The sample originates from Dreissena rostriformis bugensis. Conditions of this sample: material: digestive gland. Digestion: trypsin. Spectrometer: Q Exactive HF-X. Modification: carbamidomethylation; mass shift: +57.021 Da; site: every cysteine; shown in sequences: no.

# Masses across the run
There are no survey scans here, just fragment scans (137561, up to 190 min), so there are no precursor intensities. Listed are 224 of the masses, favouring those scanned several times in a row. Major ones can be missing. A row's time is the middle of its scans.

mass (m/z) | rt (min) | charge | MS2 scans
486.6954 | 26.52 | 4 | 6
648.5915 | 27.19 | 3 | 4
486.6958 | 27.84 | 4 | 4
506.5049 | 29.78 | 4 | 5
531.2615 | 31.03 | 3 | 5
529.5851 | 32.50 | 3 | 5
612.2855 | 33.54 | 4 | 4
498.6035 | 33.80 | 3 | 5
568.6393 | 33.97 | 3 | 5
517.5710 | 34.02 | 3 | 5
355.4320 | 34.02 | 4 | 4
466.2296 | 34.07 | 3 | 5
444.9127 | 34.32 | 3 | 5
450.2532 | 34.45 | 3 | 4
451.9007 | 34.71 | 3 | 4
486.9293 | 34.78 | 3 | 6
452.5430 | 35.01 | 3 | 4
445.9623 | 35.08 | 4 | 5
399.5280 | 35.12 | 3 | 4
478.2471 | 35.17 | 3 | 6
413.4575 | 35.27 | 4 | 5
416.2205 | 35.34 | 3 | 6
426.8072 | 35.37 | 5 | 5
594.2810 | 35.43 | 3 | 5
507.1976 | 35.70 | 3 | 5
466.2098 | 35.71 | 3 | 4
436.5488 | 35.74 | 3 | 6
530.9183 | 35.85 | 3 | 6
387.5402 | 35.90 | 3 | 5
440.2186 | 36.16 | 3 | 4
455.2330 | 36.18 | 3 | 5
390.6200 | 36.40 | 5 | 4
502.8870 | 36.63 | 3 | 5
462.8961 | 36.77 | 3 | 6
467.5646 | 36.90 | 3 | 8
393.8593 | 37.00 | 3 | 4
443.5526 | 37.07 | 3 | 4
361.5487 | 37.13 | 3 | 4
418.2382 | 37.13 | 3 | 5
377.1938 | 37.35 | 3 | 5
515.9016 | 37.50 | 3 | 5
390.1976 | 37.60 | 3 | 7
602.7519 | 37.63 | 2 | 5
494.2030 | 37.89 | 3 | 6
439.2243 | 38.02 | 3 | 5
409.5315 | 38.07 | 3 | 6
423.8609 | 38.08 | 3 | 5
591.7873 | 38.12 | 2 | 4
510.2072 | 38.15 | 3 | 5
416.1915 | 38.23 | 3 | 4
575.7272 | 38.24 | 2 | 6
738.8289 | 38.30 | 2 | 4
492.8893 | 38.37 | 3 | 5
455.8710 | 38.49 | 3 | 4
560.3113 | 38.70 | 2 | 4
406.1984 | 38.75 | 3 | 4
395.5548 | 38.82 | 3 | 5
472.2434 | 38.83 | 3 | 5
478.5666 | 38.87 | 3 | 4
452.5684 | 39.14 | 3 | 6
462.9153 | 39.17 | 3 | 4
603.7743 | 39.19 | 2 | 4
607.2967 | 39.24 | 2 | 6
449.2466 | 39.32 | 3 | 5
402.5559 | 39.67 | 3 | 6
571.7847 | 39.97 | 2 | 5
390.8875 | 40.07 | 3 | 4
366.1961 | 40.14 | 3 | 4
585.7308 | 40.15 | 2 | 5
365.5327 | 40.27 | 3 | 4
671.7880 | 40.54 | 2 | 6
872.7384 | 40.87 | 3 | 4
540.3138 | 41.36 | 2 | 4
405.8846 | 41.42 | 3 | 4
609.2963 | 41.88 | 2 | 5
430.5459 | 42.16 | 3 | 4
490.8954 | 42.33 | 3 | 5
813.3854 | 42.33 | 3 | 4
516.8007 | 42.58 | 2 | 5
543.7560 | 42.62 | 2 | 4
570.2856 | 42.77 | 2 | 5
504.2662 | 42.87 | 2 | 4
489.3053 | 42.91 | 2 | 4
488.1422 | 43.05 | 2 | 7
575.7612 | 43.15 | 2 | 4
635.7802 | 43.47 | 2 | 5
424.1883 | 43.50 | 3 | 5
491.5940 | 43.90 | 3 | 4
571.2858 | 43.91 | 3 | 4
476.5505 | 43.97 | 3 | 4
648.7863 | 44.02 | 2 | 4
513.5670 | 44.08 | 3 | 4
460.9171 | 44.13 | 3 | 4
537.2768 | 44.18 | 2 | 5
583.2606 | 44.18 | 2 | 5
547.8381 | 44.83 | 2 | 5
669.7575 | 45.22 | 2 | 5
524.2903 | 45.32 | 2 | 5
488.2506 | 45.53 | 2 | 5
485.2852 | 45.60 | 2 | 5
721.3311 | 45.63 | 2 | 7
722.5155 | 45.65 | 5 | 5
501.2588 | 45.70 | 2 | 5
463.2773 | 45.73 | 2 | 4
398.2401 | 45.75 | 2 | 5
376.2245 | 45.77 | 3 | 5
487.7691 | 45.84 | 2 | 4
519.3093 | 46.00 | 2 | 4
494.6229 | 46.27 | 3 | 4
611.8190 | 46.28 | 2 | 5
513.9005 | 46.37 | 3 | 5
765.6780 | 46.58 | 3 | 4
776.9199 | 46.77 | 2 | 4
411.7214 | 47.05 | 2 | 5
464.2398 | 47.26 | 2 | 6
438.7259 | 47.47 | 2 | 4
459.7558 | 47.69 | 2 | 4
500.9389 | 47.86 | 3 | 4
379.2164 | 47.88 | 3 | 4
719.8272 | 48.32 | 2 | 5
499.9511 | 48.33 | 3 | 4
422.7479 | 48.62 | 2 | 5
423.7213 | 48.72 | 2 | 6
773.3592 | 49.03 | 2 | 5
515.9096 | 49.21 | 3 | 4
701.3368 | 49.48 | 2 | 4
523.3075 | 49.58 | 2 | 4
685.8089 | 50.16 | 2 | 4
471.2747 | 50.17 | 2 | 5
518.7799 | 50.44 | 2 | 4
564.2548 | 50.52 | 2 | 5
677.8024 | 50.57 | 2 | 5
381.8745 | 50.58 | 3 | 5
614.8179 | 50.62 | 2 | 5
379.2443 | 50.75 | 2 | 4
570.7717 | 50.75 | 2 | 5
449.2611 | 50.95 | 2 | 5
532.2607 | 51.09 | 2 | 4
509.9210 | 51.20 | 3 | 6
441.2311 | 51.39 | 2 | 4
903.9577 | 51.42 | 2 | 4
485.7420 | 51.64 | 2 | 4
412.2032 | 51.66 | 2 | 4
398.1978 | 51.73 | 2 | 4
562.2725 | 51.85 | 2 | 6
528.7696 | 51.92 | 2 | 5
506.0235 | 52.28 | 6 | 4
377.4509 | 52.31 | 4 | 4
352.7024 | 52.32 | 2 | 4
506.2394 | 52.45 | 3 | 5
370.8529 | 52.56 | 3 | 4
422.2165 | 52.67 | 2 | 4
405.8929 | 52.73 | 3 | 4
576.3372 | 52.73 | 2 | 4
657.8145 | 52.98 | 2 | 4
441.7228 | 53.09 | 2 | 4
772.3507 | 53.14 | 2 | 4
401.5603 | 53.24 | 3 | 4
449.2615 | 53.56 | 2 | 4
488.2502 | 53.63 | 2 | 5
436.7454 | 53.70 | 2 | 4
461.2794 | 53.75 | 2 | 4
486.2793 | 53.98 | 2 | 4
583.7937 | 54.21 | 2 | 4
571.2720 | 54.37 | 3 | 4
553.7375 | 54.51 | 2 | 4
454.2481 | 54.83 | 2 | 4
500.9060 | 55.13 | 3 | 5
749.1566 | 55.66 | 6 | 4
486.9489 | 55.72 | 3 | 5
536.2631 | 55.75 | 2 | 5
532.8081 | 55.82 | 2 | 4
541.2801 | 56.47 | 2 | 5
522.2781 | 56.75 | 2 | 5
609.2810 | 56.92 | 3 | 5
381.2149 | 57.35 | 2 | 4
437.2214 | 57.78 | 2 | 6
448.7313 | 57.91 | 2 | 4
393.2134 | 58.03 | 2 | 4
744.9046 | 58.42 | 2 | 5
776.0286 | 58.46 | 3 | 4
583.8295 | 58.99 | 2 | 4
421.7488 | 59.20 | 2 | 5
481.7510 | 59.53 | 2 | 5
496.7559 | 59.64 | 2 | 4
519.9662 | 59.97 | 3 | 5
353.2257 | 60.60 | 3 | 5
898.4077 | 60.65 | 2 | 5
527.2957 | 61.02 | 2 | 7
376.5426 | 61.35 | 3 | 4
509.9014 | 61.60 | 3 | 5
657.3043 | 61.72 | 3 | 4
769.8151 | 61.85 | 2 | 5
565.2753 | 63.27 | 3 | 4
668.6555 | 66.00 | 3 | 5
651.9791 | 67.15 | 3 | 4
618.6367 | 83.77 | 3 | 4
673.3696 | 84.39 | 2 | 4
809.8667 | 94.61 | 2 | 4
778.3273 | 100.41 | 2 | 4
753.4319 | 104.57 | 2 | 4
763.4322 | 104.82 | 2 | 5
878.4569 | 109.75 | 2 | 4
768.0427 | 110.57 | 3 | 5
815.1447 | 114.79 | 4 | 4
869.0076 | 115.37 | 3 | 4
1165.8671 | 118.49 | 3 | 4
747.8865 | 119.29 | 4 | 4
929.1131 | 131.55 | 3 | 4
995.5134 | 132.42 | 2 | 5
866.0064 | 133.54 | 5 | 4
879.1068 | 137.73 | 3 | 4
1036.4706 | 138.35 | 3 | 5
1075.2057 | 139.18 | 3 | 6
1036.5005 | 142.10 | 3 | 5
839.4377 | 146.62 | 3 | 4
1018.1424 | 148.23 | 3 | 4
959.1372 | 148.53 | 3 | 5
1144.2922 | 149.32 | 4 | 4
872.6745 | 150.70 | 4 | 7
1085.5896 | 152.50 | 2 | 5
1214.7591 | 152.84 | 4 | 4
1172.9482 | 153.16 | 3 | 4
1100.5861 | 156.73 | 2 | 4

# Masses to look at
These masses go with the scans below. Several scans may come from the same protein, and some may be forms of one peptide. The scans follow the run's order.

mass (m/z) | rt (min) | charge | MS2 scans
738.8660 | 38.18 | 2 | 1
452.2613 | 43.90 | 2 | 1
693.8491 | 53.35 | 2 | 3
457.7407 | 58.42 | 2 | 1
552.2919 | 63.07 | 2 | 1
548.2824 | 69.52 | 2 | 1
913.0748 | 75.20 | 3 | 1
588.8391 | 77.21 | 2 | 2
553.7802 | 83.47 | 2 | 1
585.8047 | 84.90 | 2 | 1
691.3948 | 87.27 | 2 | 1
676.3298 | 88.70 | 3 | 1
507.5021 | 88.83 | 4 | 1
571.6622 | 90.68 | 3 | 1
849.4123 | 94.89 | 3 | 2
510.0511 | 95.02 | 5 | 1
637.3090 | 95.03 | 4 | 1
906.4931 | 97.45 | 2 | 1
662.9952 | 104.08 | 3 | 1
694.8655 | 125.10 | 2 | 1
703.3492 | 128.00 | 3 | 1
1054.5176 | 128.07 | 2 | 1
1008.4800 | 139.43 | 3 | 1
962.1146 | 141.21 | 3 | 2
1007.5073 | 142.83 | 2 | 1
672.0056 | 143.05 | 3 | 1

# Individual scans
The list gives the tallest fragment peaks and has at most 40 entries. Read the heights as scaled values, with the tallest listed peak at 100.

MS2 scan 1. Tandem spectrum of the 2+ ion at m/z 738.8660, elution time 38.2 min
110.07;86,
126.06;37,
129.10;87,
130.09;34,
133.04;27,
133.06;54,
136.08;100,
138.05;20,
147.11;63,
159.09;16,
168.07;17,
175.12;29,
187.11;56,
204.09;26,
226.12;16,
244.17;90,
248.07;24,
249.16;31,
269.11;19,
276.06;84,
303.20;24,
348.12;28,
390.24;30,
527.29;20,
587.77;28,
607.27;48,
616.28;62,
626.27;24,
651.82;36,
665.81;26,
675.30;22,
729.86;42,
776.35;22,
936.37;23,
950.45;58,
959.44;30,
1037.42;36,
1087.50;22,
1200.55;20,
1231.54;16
Possible sequences:
#1 IYCIREDHSGVK (confidence 90%)
Source protein: Peptidase S9 prolyl oligopeptidase catalytic domain-containing protein (DPMN_096337, A0A9D4R4M7, Dreissena polymorpha)
Labelled peaks: Y immonium 136.08 | y1-H2O 129.10 | H immonium 110.07 | y1 147.11 | b10 2+ 616.28 | b7 950.45 | b10-H2O 2+ 607.27 | prec-H2O 2+ 729.86 | y1-NH3 130.09 | a2 249.16 | y4 390.24 | b9 2+ 587.77 | C(cam) immonium 133.04 | b11 2+ 665.81 | y3 303.20 | b8 1087.50 | y5 527.29

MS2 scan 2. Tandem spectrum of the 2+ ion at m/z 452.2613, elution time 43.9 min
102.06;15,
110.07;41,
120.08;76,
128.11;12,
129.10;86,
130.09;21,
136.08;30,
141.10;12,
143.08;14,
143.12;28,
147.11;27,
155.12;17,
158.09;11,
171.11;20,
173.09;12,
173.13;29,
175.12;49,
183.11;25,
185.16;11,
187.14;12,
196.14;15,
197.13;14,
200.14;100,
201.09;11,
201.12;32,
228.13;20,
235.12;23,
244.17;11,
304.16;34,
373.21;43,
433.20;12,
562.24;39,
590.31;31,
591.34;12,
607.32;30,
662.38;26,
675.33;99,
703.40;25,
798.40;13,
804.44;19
Possible sequences:
#1 VTVTQEVK (confidence 65%)
#2 TVITVQDK (confidence 10%)
More than one peptide fits the precursor and some of the fragments.
Source protein: E3 ubiquitin-protein ligase (DPMN_038207, A0A9D4RQH1, Dreissena polymorpha), if the peptide is right
Labelled peaks (top candidate): y1-H2O 129.10 | b2 201.12 | a2 173.13 | y1 147.11 | y6 703.40 | b2-H2O 183.11 | y1-NH3 130.09 | y7 804.44 | E immonium 102.06

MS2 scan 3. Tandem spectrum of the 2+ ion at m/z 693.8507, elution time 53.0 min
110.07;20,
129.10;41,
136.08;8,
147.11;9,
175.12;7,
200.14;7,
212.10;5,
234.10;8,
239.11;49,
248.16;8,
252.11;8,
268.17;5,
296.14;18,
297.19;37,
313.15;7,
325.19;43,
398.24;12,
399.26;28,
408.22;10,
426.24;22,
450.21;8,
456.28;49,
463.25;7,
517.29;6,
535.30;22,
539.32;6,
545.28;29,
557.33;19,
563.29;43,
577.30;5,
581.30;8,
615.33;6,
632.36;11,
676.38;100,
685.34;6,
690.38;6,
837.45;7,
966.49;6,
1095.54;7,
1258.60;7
Possible sequences:
#1 KYEEFLNSQTK (confidence 90%)
Source protein: Cysteine--tRNA ligase, cytoplasmic (DPMN_014890, A0A9D4NCL4, Dreissena polymorpha)
Labelled peaks: y1-H2O 129.10 | y1 147.11 | Y immonium 136.08 | y2 248.16 | y9 1095.54 | y4 463.25 | y7 837.45 | y10 1258.60 | y8 966.49 | y6 690.38 | prec-NH3 2+ 685.34 | y5 577.30

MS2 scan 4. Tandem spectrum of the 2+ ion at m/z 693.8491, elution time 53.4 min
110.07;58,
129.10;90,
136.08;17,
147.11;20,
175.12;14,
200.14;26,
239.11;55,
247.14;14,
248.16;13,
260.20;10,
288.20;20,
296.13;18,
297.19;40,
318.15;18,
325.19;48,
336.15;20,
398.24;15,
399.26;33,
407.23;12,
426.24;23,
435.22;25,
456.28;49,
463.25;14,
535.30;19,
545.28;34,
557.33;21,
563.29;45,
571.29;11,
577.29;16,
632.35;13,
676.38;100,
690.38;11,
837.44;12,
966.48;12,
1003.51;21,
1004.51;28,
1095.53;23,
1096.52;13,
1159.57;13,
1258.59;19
Same precursor as scan 3 and at about the same time. The peaks in common include scan 3's y2, y4, y5, y6, y7, y8, y9 and y10.
Possible sequences:
#1 KYEEFLNSQTK (confidence 90%)
Source protein: Cysteine--tRNA ligase, cytoplasmic (DPMN_014890, A0A9D4NCL4, Dreissena polymorpha)
Labelled peaks: y1-H2O 129.10 | y9 1095.53 | y1 147.11 | y10 1258.59 | Y immonium 136.08 | y5 577.29 | y4 463.25 | y2 248.16 | y7 837.44 | y8 966.48 | y6 690.38

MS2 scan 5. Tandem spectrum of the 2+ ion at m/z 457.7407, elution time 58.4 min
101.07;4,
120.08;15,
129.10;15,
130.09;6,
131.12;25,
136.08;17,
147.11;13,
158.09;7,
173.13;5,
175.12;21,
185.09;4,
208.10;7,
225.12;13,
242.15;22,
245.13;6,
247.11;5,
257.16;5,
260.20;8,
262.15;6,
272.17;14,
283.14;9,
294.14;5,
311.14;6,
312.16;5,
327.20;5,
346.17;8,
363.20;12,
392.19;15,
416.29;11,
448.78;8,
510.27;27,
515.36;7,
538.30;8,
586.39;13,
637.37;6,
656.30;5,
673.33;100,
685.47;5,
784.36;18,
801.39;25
Possible sequences:
#1 IQYFTSR (confidence 99%)
Source protein: Peptidase S9 prolyl oligopeptidase catalytic domain-containing protein (DPMN_096337, A0A9D4R4M7, Dreissena polymorpha)
Labelled peaks: y5 673.33 | y4 510.27 | y6 801.39 | b2 242.15 | y1 175.12 | y6-NH3 784.36 | Y immonium 136.08 | F immonium 120.08 | y6-H2O 2+ 392.19 | b2-NH3 225.12 | y3 363.20 | internal YF-CO 283.14 | y3-NH3 346.17 | y1-NH3 158.09 | internal YF 311.14 | y2 262.15 | y2-NH3 245.13 | y5-NH3 656.30 | Q immonium 101.07

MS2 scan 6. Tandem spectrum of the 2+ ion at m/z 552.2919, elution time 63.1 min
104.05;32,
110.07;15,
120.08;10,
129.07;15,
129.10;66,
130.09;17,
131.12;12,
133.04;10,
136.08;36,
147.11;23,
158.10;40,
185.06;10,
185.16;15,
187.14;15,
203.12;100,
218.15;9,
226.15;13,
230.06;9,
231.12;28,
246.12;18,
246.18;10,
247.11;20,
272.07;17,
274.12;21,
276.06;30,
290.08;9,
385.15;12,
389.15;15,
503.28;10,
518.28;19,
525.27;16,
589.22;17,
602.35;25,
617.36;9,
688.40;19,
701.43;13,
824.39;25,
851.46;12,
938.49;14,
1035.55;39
Possible sequences:
#1 ECLVVEQVK (confidence 95%)
Source protein: Uncharacterized protein (DPMN_009312, A0A9D4MWS3, Dreissena polymorpha)
Labelled peaks: y1-H2O 129.10 | y5 602.35 | y1 147.11 | y1-NH3 130.09 | b2-H2O 272.07 | b3-H2O 385.15 | y2 246.18 | C(cam) immonium 133.04 | y4 503.28 | b2 290.08

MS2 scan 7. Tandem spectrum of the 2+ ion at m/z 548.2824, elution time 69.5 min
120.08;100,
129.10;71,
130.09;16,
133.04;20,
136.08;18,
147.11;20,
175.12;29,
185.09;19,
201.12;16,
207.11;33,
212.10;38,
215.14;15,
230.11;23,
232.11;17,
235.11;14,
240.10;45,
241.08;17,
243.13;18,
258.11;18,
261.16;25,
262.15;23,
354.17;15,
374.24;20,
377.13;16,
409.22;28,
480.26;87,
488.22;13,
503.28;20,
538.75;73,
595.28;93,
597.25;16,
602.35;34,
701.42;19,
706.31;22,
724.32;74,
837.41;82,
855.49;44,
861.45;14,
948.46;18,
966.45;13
Possible sequences:
#1 FSCVVEINK (confidence 90%)
Source protein: Peptidase S9 prolyl oligopeptidase catalytic domain-containing protein (DPMN_096337, A0A9D4R4M7, Dreissena polymorpha)
Labelled peaks: F immonium 120.08 | y1-H2O 129.10 | y5 602.35 | a2 207.11 | y2 261.16 | C(cam) immonium 133.04 | y1 147.11 | y4 503.28 | y3 374.24 | y6 701.42 | y1-NH3 130.09 | b3-H2O 377.13 | y7 861.45 | b2 235.11 | internal CVVE 488.22

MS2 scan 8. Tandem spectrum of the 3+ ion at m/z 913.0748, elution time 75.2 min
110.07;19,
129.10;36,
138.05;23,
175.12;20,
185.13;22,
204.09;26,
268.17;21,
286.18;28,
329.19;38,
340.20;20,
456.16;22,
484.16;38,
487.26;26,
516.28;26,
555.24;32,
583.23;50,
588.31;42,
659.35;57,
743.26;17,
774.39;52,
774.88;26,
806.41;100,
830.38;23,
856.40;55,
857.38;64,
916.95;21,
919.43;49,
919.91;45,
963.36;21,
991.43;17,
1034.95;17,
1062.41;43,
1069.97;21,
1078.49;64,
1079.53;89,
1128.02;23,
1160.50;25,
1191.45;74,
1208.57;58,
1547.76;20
Possible sequences:
#1 LATMYSSGSPEGGSDSSENRGEFLEK at M+2 (confidence 85%)
Source protein: E3 ubiquitin-protein ligase (DPMN_038207, A0A9D4RQH1, Dreissena polymorpha)
Labelled peaks: y21 2+ 1078.49 | y10 1208.57 | y17 2+ 919.43 | y1-H2O 129.10 | b3 286.18 | b2 185.13 | b3-H2O 268.17 | y21-NH3 2+ 1069.97 | y20 2+ 1034.95 | y19 2+ 991.43

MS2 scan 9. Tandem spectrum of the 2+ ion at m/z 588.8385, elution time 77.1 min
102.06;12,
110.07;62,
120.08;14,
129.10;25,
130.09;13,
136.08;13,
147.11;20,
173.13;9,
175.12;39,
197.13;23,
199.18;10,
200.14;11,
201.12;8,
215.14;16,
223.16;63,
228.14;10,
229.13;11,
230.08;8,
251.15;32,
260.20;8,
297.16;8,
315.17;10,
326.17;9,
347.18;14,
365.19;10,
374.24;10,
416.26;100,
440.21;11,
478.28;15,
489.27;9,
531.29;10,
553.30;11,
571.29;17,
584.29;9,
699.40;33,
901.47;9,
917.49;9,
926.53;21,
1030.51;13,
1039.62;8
Possible sequences:
#1 HINLPIDNLK (confidence 99%)
Source protein: Peptidase S9 prolyl oligopeptidase catalytic domain-containing protein (DPMN_096337, A0A9D4R4M7, Dreissena polymorpha)
Labelled peaks: a2 223.16 | H immonium 110.07 | y6 699.40 | b2 251.15 | y1-H2O 129.10 | y8 926.53 | y1 147.11 | b4 478.28 | b3-H2O 347.18 | y1-NH3 130.09 | internal IN-CO 200.14 | internal PIDN 440.21 | internal PIDNL 553.30 | internal IN 228.14 | y3 374.24 | b3 365.19 | internal PID 326.17 | y4 489.27 | b8 917.49 | internal DN 230.08 | y2 260.20 | y9 1039.62

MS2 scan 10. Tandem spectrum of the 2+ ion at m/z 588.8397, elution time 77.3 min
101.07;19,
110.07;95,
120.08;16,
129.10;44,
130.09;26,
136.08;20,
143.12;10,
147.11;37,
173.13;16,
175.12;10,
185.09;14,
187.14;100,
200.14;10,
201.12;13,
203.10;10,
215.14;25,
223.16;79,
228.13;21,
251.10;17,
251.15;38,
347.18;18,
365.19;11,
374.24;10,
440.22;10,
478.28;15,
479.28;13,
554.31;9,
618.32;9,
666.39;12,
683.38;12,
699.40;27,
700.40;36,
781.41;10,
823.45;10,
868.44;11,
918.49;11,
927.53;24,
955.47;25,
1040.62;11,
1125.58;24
The same precursor as scan 9 and at about the same time. The peaks in common include scan 9's b2, b3, y1, y3 and y6.
Possible sequences:
#1 HINLPIDNLK (confidence 99%)
Source protein: Peptidase S9 prolyl oligopeptidase catalytic domain-containing protein (DPMN_096337, A0A9D4R4M7, Dreissena polymorpha)
Labelled peaks: H immonium 110.07 | a2 223.16 | y1-H2O 129.10 | b2 251.15 | y1 147.11 | y6 699.40 | y1-NH3 130.09 | b3-H2O 347.18 | b3 365.19 | y3 374.24

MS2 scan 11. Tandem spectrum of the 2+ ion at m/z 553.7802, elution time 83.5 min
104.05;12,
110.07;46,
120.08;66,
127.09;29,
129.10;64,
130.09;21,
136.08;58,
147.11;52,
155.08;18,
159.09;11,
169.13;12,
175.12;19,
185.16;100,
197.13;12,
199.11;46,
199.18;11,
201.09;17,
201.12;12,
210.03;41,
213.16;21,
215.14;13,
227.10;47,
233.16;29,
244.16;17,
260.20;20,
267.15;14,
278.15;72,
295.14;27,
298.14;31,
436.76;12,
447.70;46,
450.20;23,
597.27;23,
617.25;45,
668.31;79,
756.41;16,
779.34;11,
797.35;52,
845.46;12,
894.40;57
Possible sequences:
#1 LVPEAFGDMK (confidence 99%)
Source protein: Cysteine--tRNA ligase, cytoplasmic (DPMN_014890, A0A9D4NCL4, Dreissena polymorpha)
Labelled peaks: a2 185.16 | y6 668.31 | y2 278.15 | F immonium 120.08 | y1-H2O 129.10 | y8 894.40 | y7 797.35 | y1 147.11 | internal PE 227.10 | y8 2+ 447.70 | internal PE-CO 199.11 | internal PEAFGD 617.25 | internal PEA 298.14 | y5 597.27 | y4 450.20 | b2 213.16 | y1-NH3 130.09 | internal EA 201.09 | internal VP-CO 169.13 | M immonium 104.05 | internal VP 197.13 | y7-H2O 779.34

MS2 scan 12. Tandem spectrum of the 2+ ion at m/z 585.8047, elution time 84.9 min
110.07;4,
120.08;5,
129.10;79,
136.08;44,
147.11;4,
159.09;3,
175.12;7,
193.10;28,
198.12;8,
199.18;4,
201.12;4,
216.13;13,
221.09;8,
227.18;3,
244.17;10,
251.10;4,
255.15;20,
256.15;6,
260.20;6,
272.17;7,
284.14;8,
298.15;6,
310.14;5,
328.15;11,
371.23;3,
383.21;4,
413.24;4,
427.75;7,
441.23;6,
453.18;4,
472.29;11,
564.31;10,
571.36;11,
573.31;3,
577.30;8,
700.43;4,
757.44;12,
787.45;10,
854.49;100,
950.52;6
Possible sequences:
#1 GYYSIPTEIK (confidence 99%)
Source protein: Peptidase S9 prolyl oligopeptidase catalytic domain-containing protein (DPMN_096337, A0A9D4R4M7, Dreissena polymorpha)
Labelled peaks: y1-H2O 129.10 | Y immonium 136.08 | a2 193.10 | internal PTE 328.15 | y7 787.45 | b2 221.09 | internal IPTE 441.23 | y2 260.20 | y8 950.52 | internal PTE-H2O 310.14 | y1 147.11 | y6 700.43 | b4-H2O 453.18 | y3-H2O 371.23

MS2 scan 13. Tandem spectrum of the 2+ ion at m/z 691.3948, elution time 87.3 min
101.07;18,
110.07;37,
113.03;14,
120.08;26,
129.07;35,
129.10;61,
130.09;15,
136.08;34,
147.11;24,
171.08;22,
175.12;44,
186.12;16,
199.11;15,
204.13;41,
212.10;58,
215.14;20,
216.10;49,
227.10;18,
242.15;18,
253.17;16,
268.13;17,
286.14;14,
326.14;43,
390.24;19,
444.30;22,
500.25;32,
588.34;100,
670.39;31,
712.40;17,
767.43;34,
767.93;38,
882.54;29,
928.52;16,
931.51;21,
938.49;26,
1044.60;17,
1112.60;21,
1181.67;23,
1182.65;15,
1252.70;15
Possible sequences:
#1 LRDDVLPELGVR (confidence 90%)
Source protein: Cysteine--tRNA ligase, cytoplasmic (DPMN_014890, A0A9D4NCL4, Dreissena polymorpha)
Labelled peaks: y1 175.12 | b4 500.25 | y6 670.39 | y8 882.54 | b8 938.49 | y4 444.30 | y10 1112.60 | b6 712.40 | b2-NH3 253.17
Likely also present: TNPNNPALAHLETIPTSVGK, 3+, precursor 692.04. Ions: y1 147.11 | y2 204.13 | b2 216.10 | y4 390.24 | y6 588.34 | y9 931.51 | y10 1044.60 | y12 1252.70

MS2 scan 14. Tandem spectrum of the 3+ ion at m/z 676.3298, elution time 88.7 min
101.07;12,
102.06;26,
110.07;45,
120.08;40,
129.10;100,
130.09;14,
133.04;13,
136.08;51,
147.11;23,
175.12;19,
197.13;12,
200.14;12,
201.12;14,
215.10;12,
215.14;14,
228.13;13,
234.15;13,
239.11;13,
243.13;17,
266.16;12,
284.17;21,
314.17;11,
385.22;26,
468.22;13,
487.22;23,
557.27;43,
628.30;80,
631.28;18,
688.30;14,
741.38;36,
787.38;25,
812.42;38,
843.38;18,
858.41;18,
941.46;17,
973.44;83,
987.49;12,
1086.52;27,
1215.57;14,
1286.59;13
Possible sequences:
#1 SGVSHYGVADLEALAGDTHK (confidence 99%)
Source protein: Peptidase S9 prolyl oligopeptidase catalytic domain-containing protein (DPMN_096337, A0A9D4R4M7, Dreissena polymorpha)
Labelled peaks: y1-H2O 129.10 | b10 973.44 | y6 628.30 | Y immonium 136.08 | H immonium 110.07 | y5 557.27 | y8 812.42 | y7 741.38 | b11 1086.52 | E immonium 102.06 | y3 385.22 | b8 787.38 | y1 147.11 | b10 2+ 487.22 | y2 284.17 | b6 631.28 | b9 858.41 | y9 941.46 | internal LE 243.13 | b12 1215.57 | y1-NH3 130.09 | b7 688.30 | internal LE-CO 215.14 | b13 1286.59 | internal TH 239.11 | internal GVA 228.13 | b5 468.22 | y2-H2O 266.16 | internal LEA 314.17

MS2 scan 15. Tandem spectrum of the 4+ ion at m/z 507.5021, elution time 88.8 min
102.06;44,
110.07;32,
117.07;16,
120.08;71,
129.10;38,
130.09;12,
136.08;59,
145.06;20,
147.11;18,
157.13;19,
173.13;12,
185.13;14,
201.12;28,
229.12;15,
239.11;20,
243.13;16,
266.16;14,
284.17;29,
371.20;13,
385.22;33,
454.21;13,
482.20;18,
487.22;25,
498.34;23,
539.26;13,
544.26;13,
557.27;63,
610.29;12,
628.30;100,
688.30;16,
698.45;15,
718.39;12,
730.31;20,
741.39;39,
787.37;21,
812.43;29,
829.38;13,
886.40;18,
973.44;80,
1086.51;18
The same neutral mass as scan 14, at another charge and at about the same time. Shared peaks include that scan's b11, y1, y2, y3, y5, y6, y7 and y8.
Possible sequences:
#1 SGVSHYGVADLEALAGDTHK (confidence 99%)
Source protein: Peptidase S9 prolyl oligopeptidase catalytic domain-containing protein (DPMN_096337, A0A9D4R4M7, Dreissena polymorpha)
Labelled peaks: y6 628.30 | b10 973.44 | y5 557.27 | Y immonium 136.08 | E immonium 102.06 | y7 741.39 | y1-H2O 129.10 | y3 385.22 | H immonium 110.07 | y8 812.43 | y2 284.17 | internal DL-CO 201.12 | b10 2+ 487.22 | b8 787.37 | internal TH 239.11 | b2 145.06 | internal AL-CO 157.13 | y1 147.11 | b11 1086.51 | internal LE 243.13 | a2 117.07 | b7 688.30 | internal DL 229.12 | y2-H2O 266.16 | internal AL 185.13 | y5-H2O 539.26 | y7 2+ 371.20 | y6-H2O 610.29 | y1-NH3 130.09

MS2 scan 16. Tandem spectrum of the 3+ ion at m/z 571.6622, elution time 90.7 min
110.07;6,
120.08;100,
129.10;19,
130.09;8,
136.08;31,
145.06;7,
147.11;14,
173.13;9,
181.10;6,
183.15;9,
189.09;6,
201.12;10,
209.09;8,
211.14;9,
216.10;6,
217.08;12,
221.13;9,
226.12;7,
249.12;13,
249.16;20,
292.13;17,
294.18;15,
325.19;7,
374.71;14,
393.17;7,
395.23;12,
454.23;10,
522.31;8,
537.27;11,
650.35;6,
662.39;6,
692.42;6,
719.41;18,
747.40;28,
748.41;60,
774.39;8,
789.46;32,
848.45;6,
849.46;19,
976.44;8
Possible sequences:
#1 VTPQGVDKVPGIFISR (confidence 70%)
Source protein: Uncharacterized protein (DPMN_178384, A0A9D4ECQ3, Dreissena polymorpha), if the peptide is right
Labelled peaks: F immonium 120.08 | y7 789.46 | y7 2+ 395.23 | b2 201.12 | a2 173.13 | y4 522.31 | y6 692.42

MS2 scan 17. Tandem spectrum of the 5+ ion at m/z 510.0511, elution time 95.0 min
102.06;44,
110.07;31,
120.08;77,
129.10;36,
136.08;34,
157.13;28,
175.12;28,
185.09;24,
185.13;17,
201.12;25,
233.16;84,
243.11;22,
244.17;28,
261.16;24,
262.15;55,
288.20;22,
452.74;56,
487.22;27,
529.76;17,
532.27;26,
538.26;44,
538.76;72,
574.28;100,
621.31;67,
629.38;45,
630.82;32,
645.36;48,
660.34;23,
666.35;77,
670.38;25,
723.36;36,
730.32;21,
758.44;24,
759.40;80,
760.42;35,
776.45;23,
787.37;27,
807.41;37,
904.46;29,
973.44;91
Against scan 15, the neutral mass is about 519.24 Da heavier. Recurring here: scan 15's b8, b10 and b10 2+. Shifted by that mass, divided by the ion's charge: scan 15's y1 to 666.35 (y5 here), y3 to 904.46 (y7 here), y7 2+ to 630.82 (y11 2+ here).
Possible sequences:
#1 SGVSHYGVADLEALAGDTHKFESR (confidence 90%)
Source protein: Peptidase S9 prolyl oligopeptidase catalytic domain-containing protein (DPMN_096337, A0A9D4R4M7, Dreissena polymorpha)
Labelled peaks: y10 2+ 574.28 | b10 973.44 | y5 666.35 | F immonium 120.08 | y9 2+ 538.76 | y7 2+ 452.74 | y2 262.15 | E immonium 102.06 | y4 538.26 | Y immonium 136.08 | y11 2+ 630.82 | H immonium 110.07 | y7 904.46 | internal AL-CO 157.13 | y1 175.12 | b10 2+ 487.22 | b8 787.37 | internal AL 185.13 | y9-H2O 2+ 529.76

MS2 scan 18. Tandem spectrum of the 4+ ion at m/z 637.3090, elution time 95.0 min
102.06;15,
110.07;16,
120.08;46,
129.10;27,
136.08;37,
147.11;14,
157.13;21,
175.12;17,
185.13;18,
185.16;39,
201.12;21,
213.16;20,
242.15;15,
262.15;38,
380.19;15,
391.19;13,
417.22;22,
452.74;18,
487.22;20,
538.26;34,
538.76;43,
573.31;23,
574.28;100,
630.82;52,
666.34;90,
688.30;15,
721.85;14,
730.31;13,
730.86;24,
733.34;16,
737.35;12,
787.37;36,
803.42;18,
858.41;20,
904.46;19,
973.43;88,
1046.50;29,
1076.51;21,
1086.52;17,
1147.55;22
The same neutral mass as scan 17, in a different charge state and at about the same time. Shared peaks include that scan's y1, y2, y4, y7, y7 2+, y9 2+, y10 2+ and y11 2+.
Possible sequences:
#1 SGVSHYGVADLEALAGDTHKFESR (confidence 99%)
Source protein: Peptidase S9 prolyl oligopeptidase catalytic domain-containing protein (DPMN_096337, A0A9D4R4M7, Dreissena polymorpha)
Labelled peaks: y10 2+ 574.28 | b10 973.43 | y11 2+ 630.82 | F immonium 120.08 | y9 2+ 538.76 | y2 262.15 | Y immonium 136.08 | b8 787.37 | y4 538.26 | y13 2+ 730.86 | y10 1147.55 | y9 1076.51 | internal AL-CO 157.13 | b9 858.41 | b10 2+ 487.22 | y7 904.46 | y7 2+ 452.74 | y6 803.42 | internal AL 185.13 | y1 175.12 | b11 1086.52 | H immonium 110.07 | b7 688.30 | internal LAG 242.15 | E immonium 102.06 | y13-H2O 2+ 721.85 | y3 391.19

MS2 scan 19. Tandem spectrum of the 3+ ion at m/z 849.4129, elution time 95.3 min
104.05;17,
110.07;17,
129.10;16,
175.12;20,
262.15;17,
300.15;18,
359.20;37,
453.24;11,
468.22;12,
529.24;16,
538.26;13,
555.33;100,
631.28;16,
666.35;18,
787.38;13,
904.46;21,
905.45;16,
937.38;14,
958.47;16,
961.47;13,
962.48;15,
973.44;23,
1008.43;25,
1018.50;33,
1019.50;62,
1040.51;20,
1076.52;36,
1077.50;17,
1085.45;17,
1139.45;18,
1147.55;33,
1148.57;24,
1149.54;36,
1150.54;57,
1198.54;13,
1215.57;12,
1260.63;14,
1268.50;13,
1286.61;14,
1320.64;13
The same neutral mass as scan 17, in a different charge state and at about the same time. Recurring here: that scan's b8, b10, y1, y2, y4, y5 and y7.
Possible sequences:
#1 SGVSHYGVADLEALAGDTHKFESR (confidence 99%)
Source protein: Peptidase S9 prolyl oligopeptidase catalytic domain-containing protein (DPMN_096337, A0A9D4R4M7, Dreissena polymorpha)
Labelled peaks: y8 1019.50 | y9 1076.52 | y10 1147.55 | b10 973.44 | y7 904.46 | y1 175.12 | y5 666.35 | internal ADL 300.15 | H immonium 110.07 | y2 262.15 | y18 2+ 958.47 | b6 631.28 | b13 1286.61 | y11 1260.63 | b8 787.38 | y4 538.26 | b5 468.22 | b12 1215.57

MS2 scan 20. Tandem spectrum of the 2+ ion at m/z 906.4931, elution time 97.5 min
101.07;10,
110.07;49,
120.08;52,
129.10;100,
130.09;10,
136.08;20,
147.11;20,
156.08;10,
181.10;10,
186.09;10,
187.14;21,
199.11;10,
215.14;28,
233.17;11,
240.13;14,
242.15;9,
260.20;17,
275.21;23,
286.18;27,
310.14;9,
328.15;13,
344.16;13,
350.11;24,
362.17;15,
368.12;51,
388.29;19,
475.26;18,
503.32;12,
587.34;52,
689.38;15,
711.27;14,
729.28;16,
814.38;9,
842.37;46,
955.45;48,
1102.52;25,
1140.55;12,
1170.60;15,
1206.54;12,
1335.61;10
Possible sequences: unidentified

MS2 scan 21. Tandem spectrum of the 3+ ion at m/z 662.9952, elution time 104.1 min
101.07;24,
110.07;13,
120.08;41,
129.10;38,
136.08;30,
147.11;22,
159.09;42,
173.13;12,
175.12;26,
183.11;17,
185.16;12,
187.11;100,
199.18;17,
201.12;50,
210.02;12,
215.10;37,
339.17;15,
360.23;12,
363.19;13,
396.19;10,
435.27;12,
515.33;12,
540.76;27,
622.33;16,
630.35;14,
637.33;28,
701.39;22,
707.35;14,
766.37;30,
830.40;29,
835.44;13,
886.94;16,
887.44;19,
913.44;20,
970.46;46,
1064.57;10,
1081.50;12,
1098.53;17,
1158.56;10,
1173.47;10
Possible sequences:
#1 DVLSDWLDAHKGSTVTDK (confidence 90%)
Source protein: Cysteine--tRNA ligase, cytoplasmic (DPMN_014890, A0A9D4NCL4, Dreissena polymorpha)
Labelled peaks: a2 187.11 | W immonium 159.09 | y1-H2O 129.10 | b2 215.10 | y15 2+ 830.40 | y1 147.11 | y16 2+ M+1 887.44 | y16 2+ 886.94 | y7 707.35 | H immonium 110.07 | y8 835.44 | y3 363.19 | y11 1158.56

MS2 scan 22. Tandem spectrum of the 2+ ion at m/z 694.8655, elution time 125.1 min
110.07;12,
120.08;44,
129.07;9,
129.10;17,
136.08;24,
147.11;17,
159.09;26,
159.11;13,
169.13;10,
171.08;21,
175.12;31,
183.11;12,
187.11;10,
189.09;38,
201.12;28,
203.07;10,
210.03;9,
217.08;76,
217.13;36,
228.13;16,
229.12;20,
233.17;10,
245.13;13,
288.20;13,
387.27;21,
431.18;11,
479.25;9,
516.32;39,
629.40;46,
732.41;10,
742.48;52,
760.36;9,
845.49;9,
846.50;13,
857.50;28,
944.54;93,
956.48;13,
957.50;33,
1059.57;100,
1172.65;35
Possible sequences:
#1 TDLN[Deamidated]SDLIEVIR (confidence 99%)
Source protein: Uncharacterized protein (DPMN_009312, A0A9D4MWS3, Dreissena polymorpha)
Labelled peaks: y9 1059.57 | y8 944.54 | b2 217.08 | y6 742.48 | y5 629.40 | y4 516.32 | a2 189.09 | y10 1172.65 | y1 175.12 | y7 857.50 | internal DL-CO 201.12 | y3 387.27 | internal DL 229.12 | y2 288.20 | internal DLN[Deamidated]S 431.18 | internal N[Deamidated]S 203.07

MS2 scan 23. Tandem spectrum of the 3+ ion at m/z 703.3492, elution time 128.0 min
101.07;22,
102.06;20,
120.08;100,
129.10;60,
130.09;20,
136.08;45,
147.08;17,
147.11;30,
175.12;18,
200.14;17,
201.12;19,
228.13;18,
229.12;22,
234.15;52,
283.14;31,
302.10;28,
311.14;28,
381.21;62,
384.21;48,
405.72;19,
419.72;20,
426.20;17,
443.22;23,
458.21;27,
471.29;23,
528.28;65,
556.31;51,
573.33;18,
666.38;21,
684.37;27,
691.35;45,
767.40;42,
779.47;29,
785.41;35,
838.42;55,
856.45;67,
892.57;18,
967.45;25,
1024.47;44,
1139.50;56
Possible sequences:
#1 KAENIQTALDGEFYFFSK (confidence 99%)
Source protein: Peptidase S9 prolyl oligopeptidase catalytic domain-containing protein (DPMN_096337, A0A9D4R4M7, Dreissena polymorpha)
Labelled peaks: F immonium 120.08 | b8 856.45 | y4 528.28 | y3 381.21 | y1-H2O 129.10 | y9 1139.50 | y6 838.42 | y2 234.15 | b5 556.31 | b7-H2O 2+ 384.21 | Y immonium 136.08 | y5 691.35 | y8 1024.47 | b7-H2O 767.40 | b7 785.41 | internal FY-CO 283.14 | y1 147.11 | internal DGE 302.10 | internal FY 311.14 | b6 684.37 | internal FYF 458.21 | y7 967.45 | b4 443.22 | Q immonium 101.07 | internal LD 229.12 | E immonium 102.06 | y1-NH3 130.09 | b8-H2O 2+ 419.72 | internal LD-CO 201.12 | internal NI 228.13 | b4-NH3 426.20 | b2 200.14

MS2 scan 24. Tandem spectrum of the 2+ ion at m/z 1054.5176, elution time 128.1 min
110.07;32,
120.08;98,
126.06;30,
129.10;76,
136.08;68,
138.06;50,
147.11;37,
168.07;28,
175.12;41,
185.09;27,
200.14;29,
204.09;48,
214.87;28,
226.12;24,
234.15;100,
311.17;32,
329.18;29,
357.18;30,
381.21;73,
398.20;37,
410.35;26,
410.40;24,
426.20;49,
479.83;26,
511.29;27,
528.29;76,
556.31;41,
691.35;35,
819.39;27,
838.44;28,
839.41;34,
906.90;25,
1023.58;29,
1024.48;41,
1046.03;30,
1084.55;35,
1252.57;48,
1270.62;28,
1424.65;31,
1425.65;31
Same neutral mass as scan 23, in a different charge state and at about the same time. Recurring here: scan 23's b2, b5, y1, y2, y3, y4, y5 and y8.
Possible sequences:
#1 KAENIQTALDGEFYFFSK (confidence 99%)
Source protein: Peptidase S9 prolyl oligopeptidase catalytic domain-containing protein (DPMN_096337, A0A9D4R4M7, Dreissena polymorpha)
Labelled peaks: y2 234.15 | F immonium 120.08 | y1-H2O 129.10 | y4 528.29 | y3 381.21 | Y immonium 136.08 | b4-NH3 426.20 | y10 1252.57 | y8 1024.48 | b5 556.31 | y1 147.11 | y5 691.35 | b10 1084.55 | b3-H2O 311.17 | y12 M+1 1425.65 | y12 1424.65 | internal ENI 357.18 | b2 200.14 | b3 329.18 | b12 1270.62 | b8-H2O 838.44

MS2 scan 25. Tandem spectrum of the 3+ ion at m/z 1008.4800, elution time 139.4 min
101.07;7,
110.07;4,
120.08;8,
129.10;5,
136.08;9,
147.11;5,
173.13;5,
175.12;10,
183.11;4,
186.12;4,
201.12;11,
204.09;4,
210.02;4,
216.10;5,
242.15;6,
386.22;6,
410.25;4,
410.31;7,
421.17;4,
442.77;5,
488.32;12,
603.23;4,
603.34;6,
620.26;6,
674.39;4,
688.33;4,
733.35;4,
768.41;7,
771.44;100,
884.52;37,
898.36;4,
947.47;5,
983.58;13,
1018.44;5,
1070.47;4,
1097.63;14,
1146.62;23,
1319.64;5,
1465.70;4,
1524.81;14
Possible sequences:
#1 LSSQFEEEYHTDMESLNVLPADVLTR (confidence 90%)
Source protein: Cysteine--tRNA ligase, cytoplasmic (DPMN_014890, A0A9D4NCL4, Dreissena polymorpha)
Labelled peaks: y7 771.44 | y8 884.52 | y10 1097.63 | y9 983.58 | y4 488.32 | b2 201.12 | y1 175.12 | Y immonium 136.08 | F immonium 120.08 | Q immonium 101.07 | y7 2+ 386.22 | y5 603.34 | internal SQ 216.10 | y17-NH3 2+ 947.47 | a2 173.13 | y8 2+ 442.77 | H immonium 110.07 | b18 2+ 1070.47 | y3-H2O 2+ 186.12 | y6 674.39 | b15-H2O 2+ 898.36 | b2-H2O 183.11

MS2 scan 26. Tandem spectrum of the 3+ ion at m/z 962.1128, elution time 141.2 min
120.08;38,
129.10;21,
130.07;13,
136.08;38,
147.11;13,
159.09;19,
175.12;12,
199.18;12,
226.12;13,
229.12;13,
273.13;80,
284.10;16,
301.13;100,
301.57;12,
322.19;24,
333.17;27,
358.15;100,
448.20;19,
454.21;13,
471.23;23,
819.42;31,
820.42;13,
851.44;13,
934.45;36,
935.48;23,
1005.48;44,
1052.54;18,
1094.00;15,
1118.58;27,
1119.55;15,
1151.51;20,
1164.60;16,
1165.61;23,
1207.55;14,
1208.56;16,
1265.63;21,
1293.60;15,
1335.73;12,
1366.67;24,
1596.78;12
Possible sequences:
#1 NWGVLDLDDSCTGATFLADTGKVDGEK (confidence 40%)
#2 NWGLVDLDDSCTGATFLADTGKVDGEK (confidence 20%)
These differ by one swap of neighbours.
Source protein: Peptidase S9 prolyl oligopeptidase catalytic domain-containing protein (DPMN_096337, A0A9D4R4M7, Dreissena polymorpha), if the peptide is right
Labelled peaks (top candidate): b2 301.13 | b3 358.15 | a2 273.13 | F immonium 120.08 | y3 333.17 | y1-H2O 129.10 | W immonium 159.09 | y4 448.20 | b2-NH3 284.10 | y1 147.11 | internal LD 229.12

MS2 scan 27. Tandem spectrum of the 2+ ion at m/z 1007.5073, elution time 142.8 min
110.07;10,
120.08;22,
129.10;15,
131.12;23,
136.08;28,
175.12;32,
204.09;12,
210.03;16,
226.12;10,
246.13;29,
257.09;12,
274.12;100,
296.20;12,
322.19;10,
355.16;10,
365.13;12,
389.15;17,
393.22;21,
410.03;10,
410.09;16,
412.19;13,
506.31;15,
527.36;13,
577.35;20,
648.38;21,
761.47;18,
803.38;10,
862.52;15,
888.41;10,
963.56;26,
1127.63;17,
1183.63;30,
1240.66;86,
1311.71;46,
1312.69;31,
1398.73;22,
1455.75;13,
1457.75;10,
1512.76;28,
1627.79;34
Possible sequences:
#1 LCIDGGSAGGYTTLAALAFR (confidence 99%)
Source protein: Peptidase S9 prolyl oligopeptidase catalytic domain-containing protein (DPMN_096337, A0A9D4R4M7, Dreissena polymorpha)
Labelled peaks: b2 274.12 | y12 1240.66 | y13 1311.71 | y17 1627.79 | y1 175.12 | y11 1183.63 | a2 246.13 | y16 1512.76 | Y immonium 136.08 | y9 963.56 | y14 1398.73 | F immonium 120.08 | y6 648.38 | y3 393.22 | y5 577.35 | y7 761.47 | internal CID 389.15 | y4 506.31 | y8 862.52 | y15 1455.75 | y2 322.19

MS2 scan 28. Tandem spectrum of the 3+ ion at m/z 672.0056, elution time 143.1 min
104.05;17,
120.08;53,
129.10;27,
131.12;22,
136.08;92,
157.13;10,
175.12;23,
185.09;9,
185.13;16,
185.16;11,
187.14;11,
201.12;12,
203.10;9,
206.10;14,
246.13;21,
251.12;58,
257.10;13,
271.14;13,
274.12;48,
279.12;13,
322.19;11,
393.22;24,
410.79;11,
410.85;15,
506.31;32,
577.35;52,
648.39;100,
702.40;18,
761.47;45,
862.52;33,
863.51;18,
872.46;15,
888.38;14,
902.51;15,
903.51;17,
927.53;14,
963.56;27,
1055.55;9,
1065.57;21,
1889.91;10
Same neutral mass as scan 27, at another charge and at about the same time. Shared peaks include that scan's y2, y3, y4, y5, y6, y7, y8 and y9.
Possible sequences:
#1 LCIDGGSAGGYTTLAALAFR (confidence 99%)
Source protein: Peptidase S9 prolyl oligopeptidase catalytic domain-containing protein (DPMN_096337, A0A9D4R4M7, Dreissena polymorpha)
Labelled peaks: y6 648.39 | Y immonium 136.08 | F immonium 120.08 | y5 577.35 | b2 274.12 | y7 761.47 | y8 862.52 | y4 506.31 | y9 963.56 | y3 393.22 | y1 175.12 | a2 246.13 | internal LA 185.13 | b10 888.38 | y2 322.19 | internal LA-CO 157.13 | internal TT 203.10 | internal TT-H2O 185.09

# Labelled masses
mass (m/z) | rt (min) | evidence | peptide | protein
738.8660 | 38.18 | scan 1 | IYCIREDHSGVK | Peptidase S9 prolyl oligopeptidase catalytic domain-containing protein (A0A9D4R4M7)
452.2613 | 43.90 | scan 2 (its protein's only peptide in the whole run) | VTVTQEVK (uncertain) | E3 ubiquitin-protein ligase (A0A9D4RQH1), if the peptide is right (rests on one peptide)
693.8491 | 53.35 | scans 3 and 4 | KYEEFLNSQTK | Cysteine--tRNA ligase, cytoplasmic (A0A9D4NCL4)
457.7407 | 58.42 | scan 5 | IQYFTSR | Peptidase S9 prolyl oligopeptidase catalytic domain-containing protein (A0A9D4R4M7)
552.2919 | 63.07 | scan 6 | ECLVVEQVK | Uncharacterized protein (A0A9D4MWS3)
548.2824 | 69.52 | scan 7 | FSCVVEINK | Peptidase S9 prolyl oligopeptidase catalytic domain-containing protein (A0A9D4R4M7)
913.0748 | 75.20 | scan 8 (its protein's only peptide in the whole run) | LATMYSSGSPEGGSDSSENRGEFLEK at M+2 | E3 ubiquitin-protein ligase (A0A9D4RQH1) (rests on one peptide)
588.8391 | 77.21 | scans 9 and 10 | HINLPIDNLK | Peptidase S9 prolyl oligopeptidase catalytic domain-containing protein (A0A9D4R4M7)
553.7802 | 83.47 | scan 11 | LVPEAFGDMK | Cysteine--tRNA ligase, cytoplasmic (A0A9D4NCL4)
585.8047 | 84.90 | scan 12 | GYYSIPTEIK | Peptidase S9 prolyl oligopeptidase catalytic domain-containing protein (A0A9D4R4M7)
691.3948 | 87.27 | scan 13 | LRDDVLPELGVR | Cysteine--tRNA ligase, cytoplasmic (A0A9D4NCL4)
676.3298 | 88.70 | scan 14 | SGVSHYGVADLEALAGDTHK | Peptidase S9 prolyl oligopeptidase catalytic domain-containing protein (A0A9D4R4M7)
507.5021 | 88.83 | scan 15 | SGVSHYGVADLEALAGDTHK | Peptidase S9 prolyl oligopeptidase catalytic domain-containing protein (A0A9D4R4M7)
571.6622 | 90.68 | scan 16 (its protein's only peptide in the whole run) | VTPQGVDKVPGIFISR (uncertain) | Uncharacterized protein (A0A9D4ECQ3), if the peptide is right (rests on one peptide)
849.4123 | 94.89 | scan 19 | SGVSHYGVADLEALAGDTHKFESR | Peptidase S9 prolyl oligopeptidase catalytic domain-containing protein (A0A9D4R4M7)
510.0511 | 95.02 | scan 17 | SGVSHYGVADLEALAGDTHKFESR | Peptidase S9 prolyl oligopeptidase catalytic domain-containing protein (A0A9D4R4M7)
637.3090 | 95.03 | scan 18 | SGVSHYGVADLEALAGDTHKFESR | Peptidase S9 prolyl oligopeptidase catalytic domain-containing protein (A0A9D4R4M7)
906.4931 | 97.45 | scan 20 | unknown | -
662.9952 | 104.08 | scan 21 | DVLSDWLDAHKGSTVTDK | Cysteine--tRNA ligase, cytoplasmic (A0A9D4NCL4)
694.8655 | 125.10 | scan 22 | TDLN[Deamidated]SDLIEVIR | Uncharacterized protein (A0A9D4MWS3)
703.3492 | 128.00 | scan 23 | KAENIQTALDGEFYFFSK | Peptidase S9 prolyl oligopeptidase catalytic domain-containing protein (A0A9D4R4M7)
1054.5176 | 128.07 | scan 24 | KAENIQTALDGEFYFFSK | Peptidase S9 prolyl oligopeptidase catalytic domain-containing protein (A0A9D4R4M7)
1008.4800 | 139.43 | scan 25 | LSSQFEEEYHTDMESLNVLPADVLTR | Cysteine--tRNA ligase, cytoplasmic (A0A9D4NCL4)
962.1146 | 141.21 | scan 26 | NWGVLDLDDSCTGATFLADTGKVDGEK (only a guess) | Peptidase S9 prolyl oligopeptidase catalytic domain-containing protein (A0A9D4R4M7), if the peptide is right
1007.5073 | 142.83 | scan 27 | LCIDGGSAGGYTTLAALAFR | Peptidase S9 prolyl oligopeptidase catalytic domain-containing protein (A0A9D4R4M7)
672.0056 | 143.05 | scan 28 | LCIDGGSAGGYTTLAALAFR | Peptidase S9 prolyl oligopeptidase catalytic domain-containing protein (A0A9D4R4M7)

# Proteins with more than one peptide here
- Scans 1, 5, 7, 9, 10, 12, 14, 15, 17, 18, 19, 23, 24, 27 and 28: 9 peptides of Peptidase S9 prolyl oligopeptidase catalytic domain-containing protein (DPMN_096337, A0A9D4R4M7, Dreissena polymorpha). These scans cover residues 140-151, 352-360, 379-388, 439-445, 498-517, 522-545, 623-640 and 650-659 of its 659 residues. Scan 26 may belong here too.
- Scans 3, 4, 11, 13, 21 and 25: 5 peptides of Cysteine--tRNA ligase, cytoplasmic (DPMN_014890, A0A9D4NCL4, Dreissena polymorpha). These scans cover residues 188-205, 211-236, 282-291, 614-625 and 731-741 of its 741 residues.
- Scans 6 and 22: 2 peptides of Uncharacterized protein (DPMN_009312, A0A9D4MWS3, Dreissena polymorpha). These scans cover residues 41-49 and 65-76 of its 79 residues.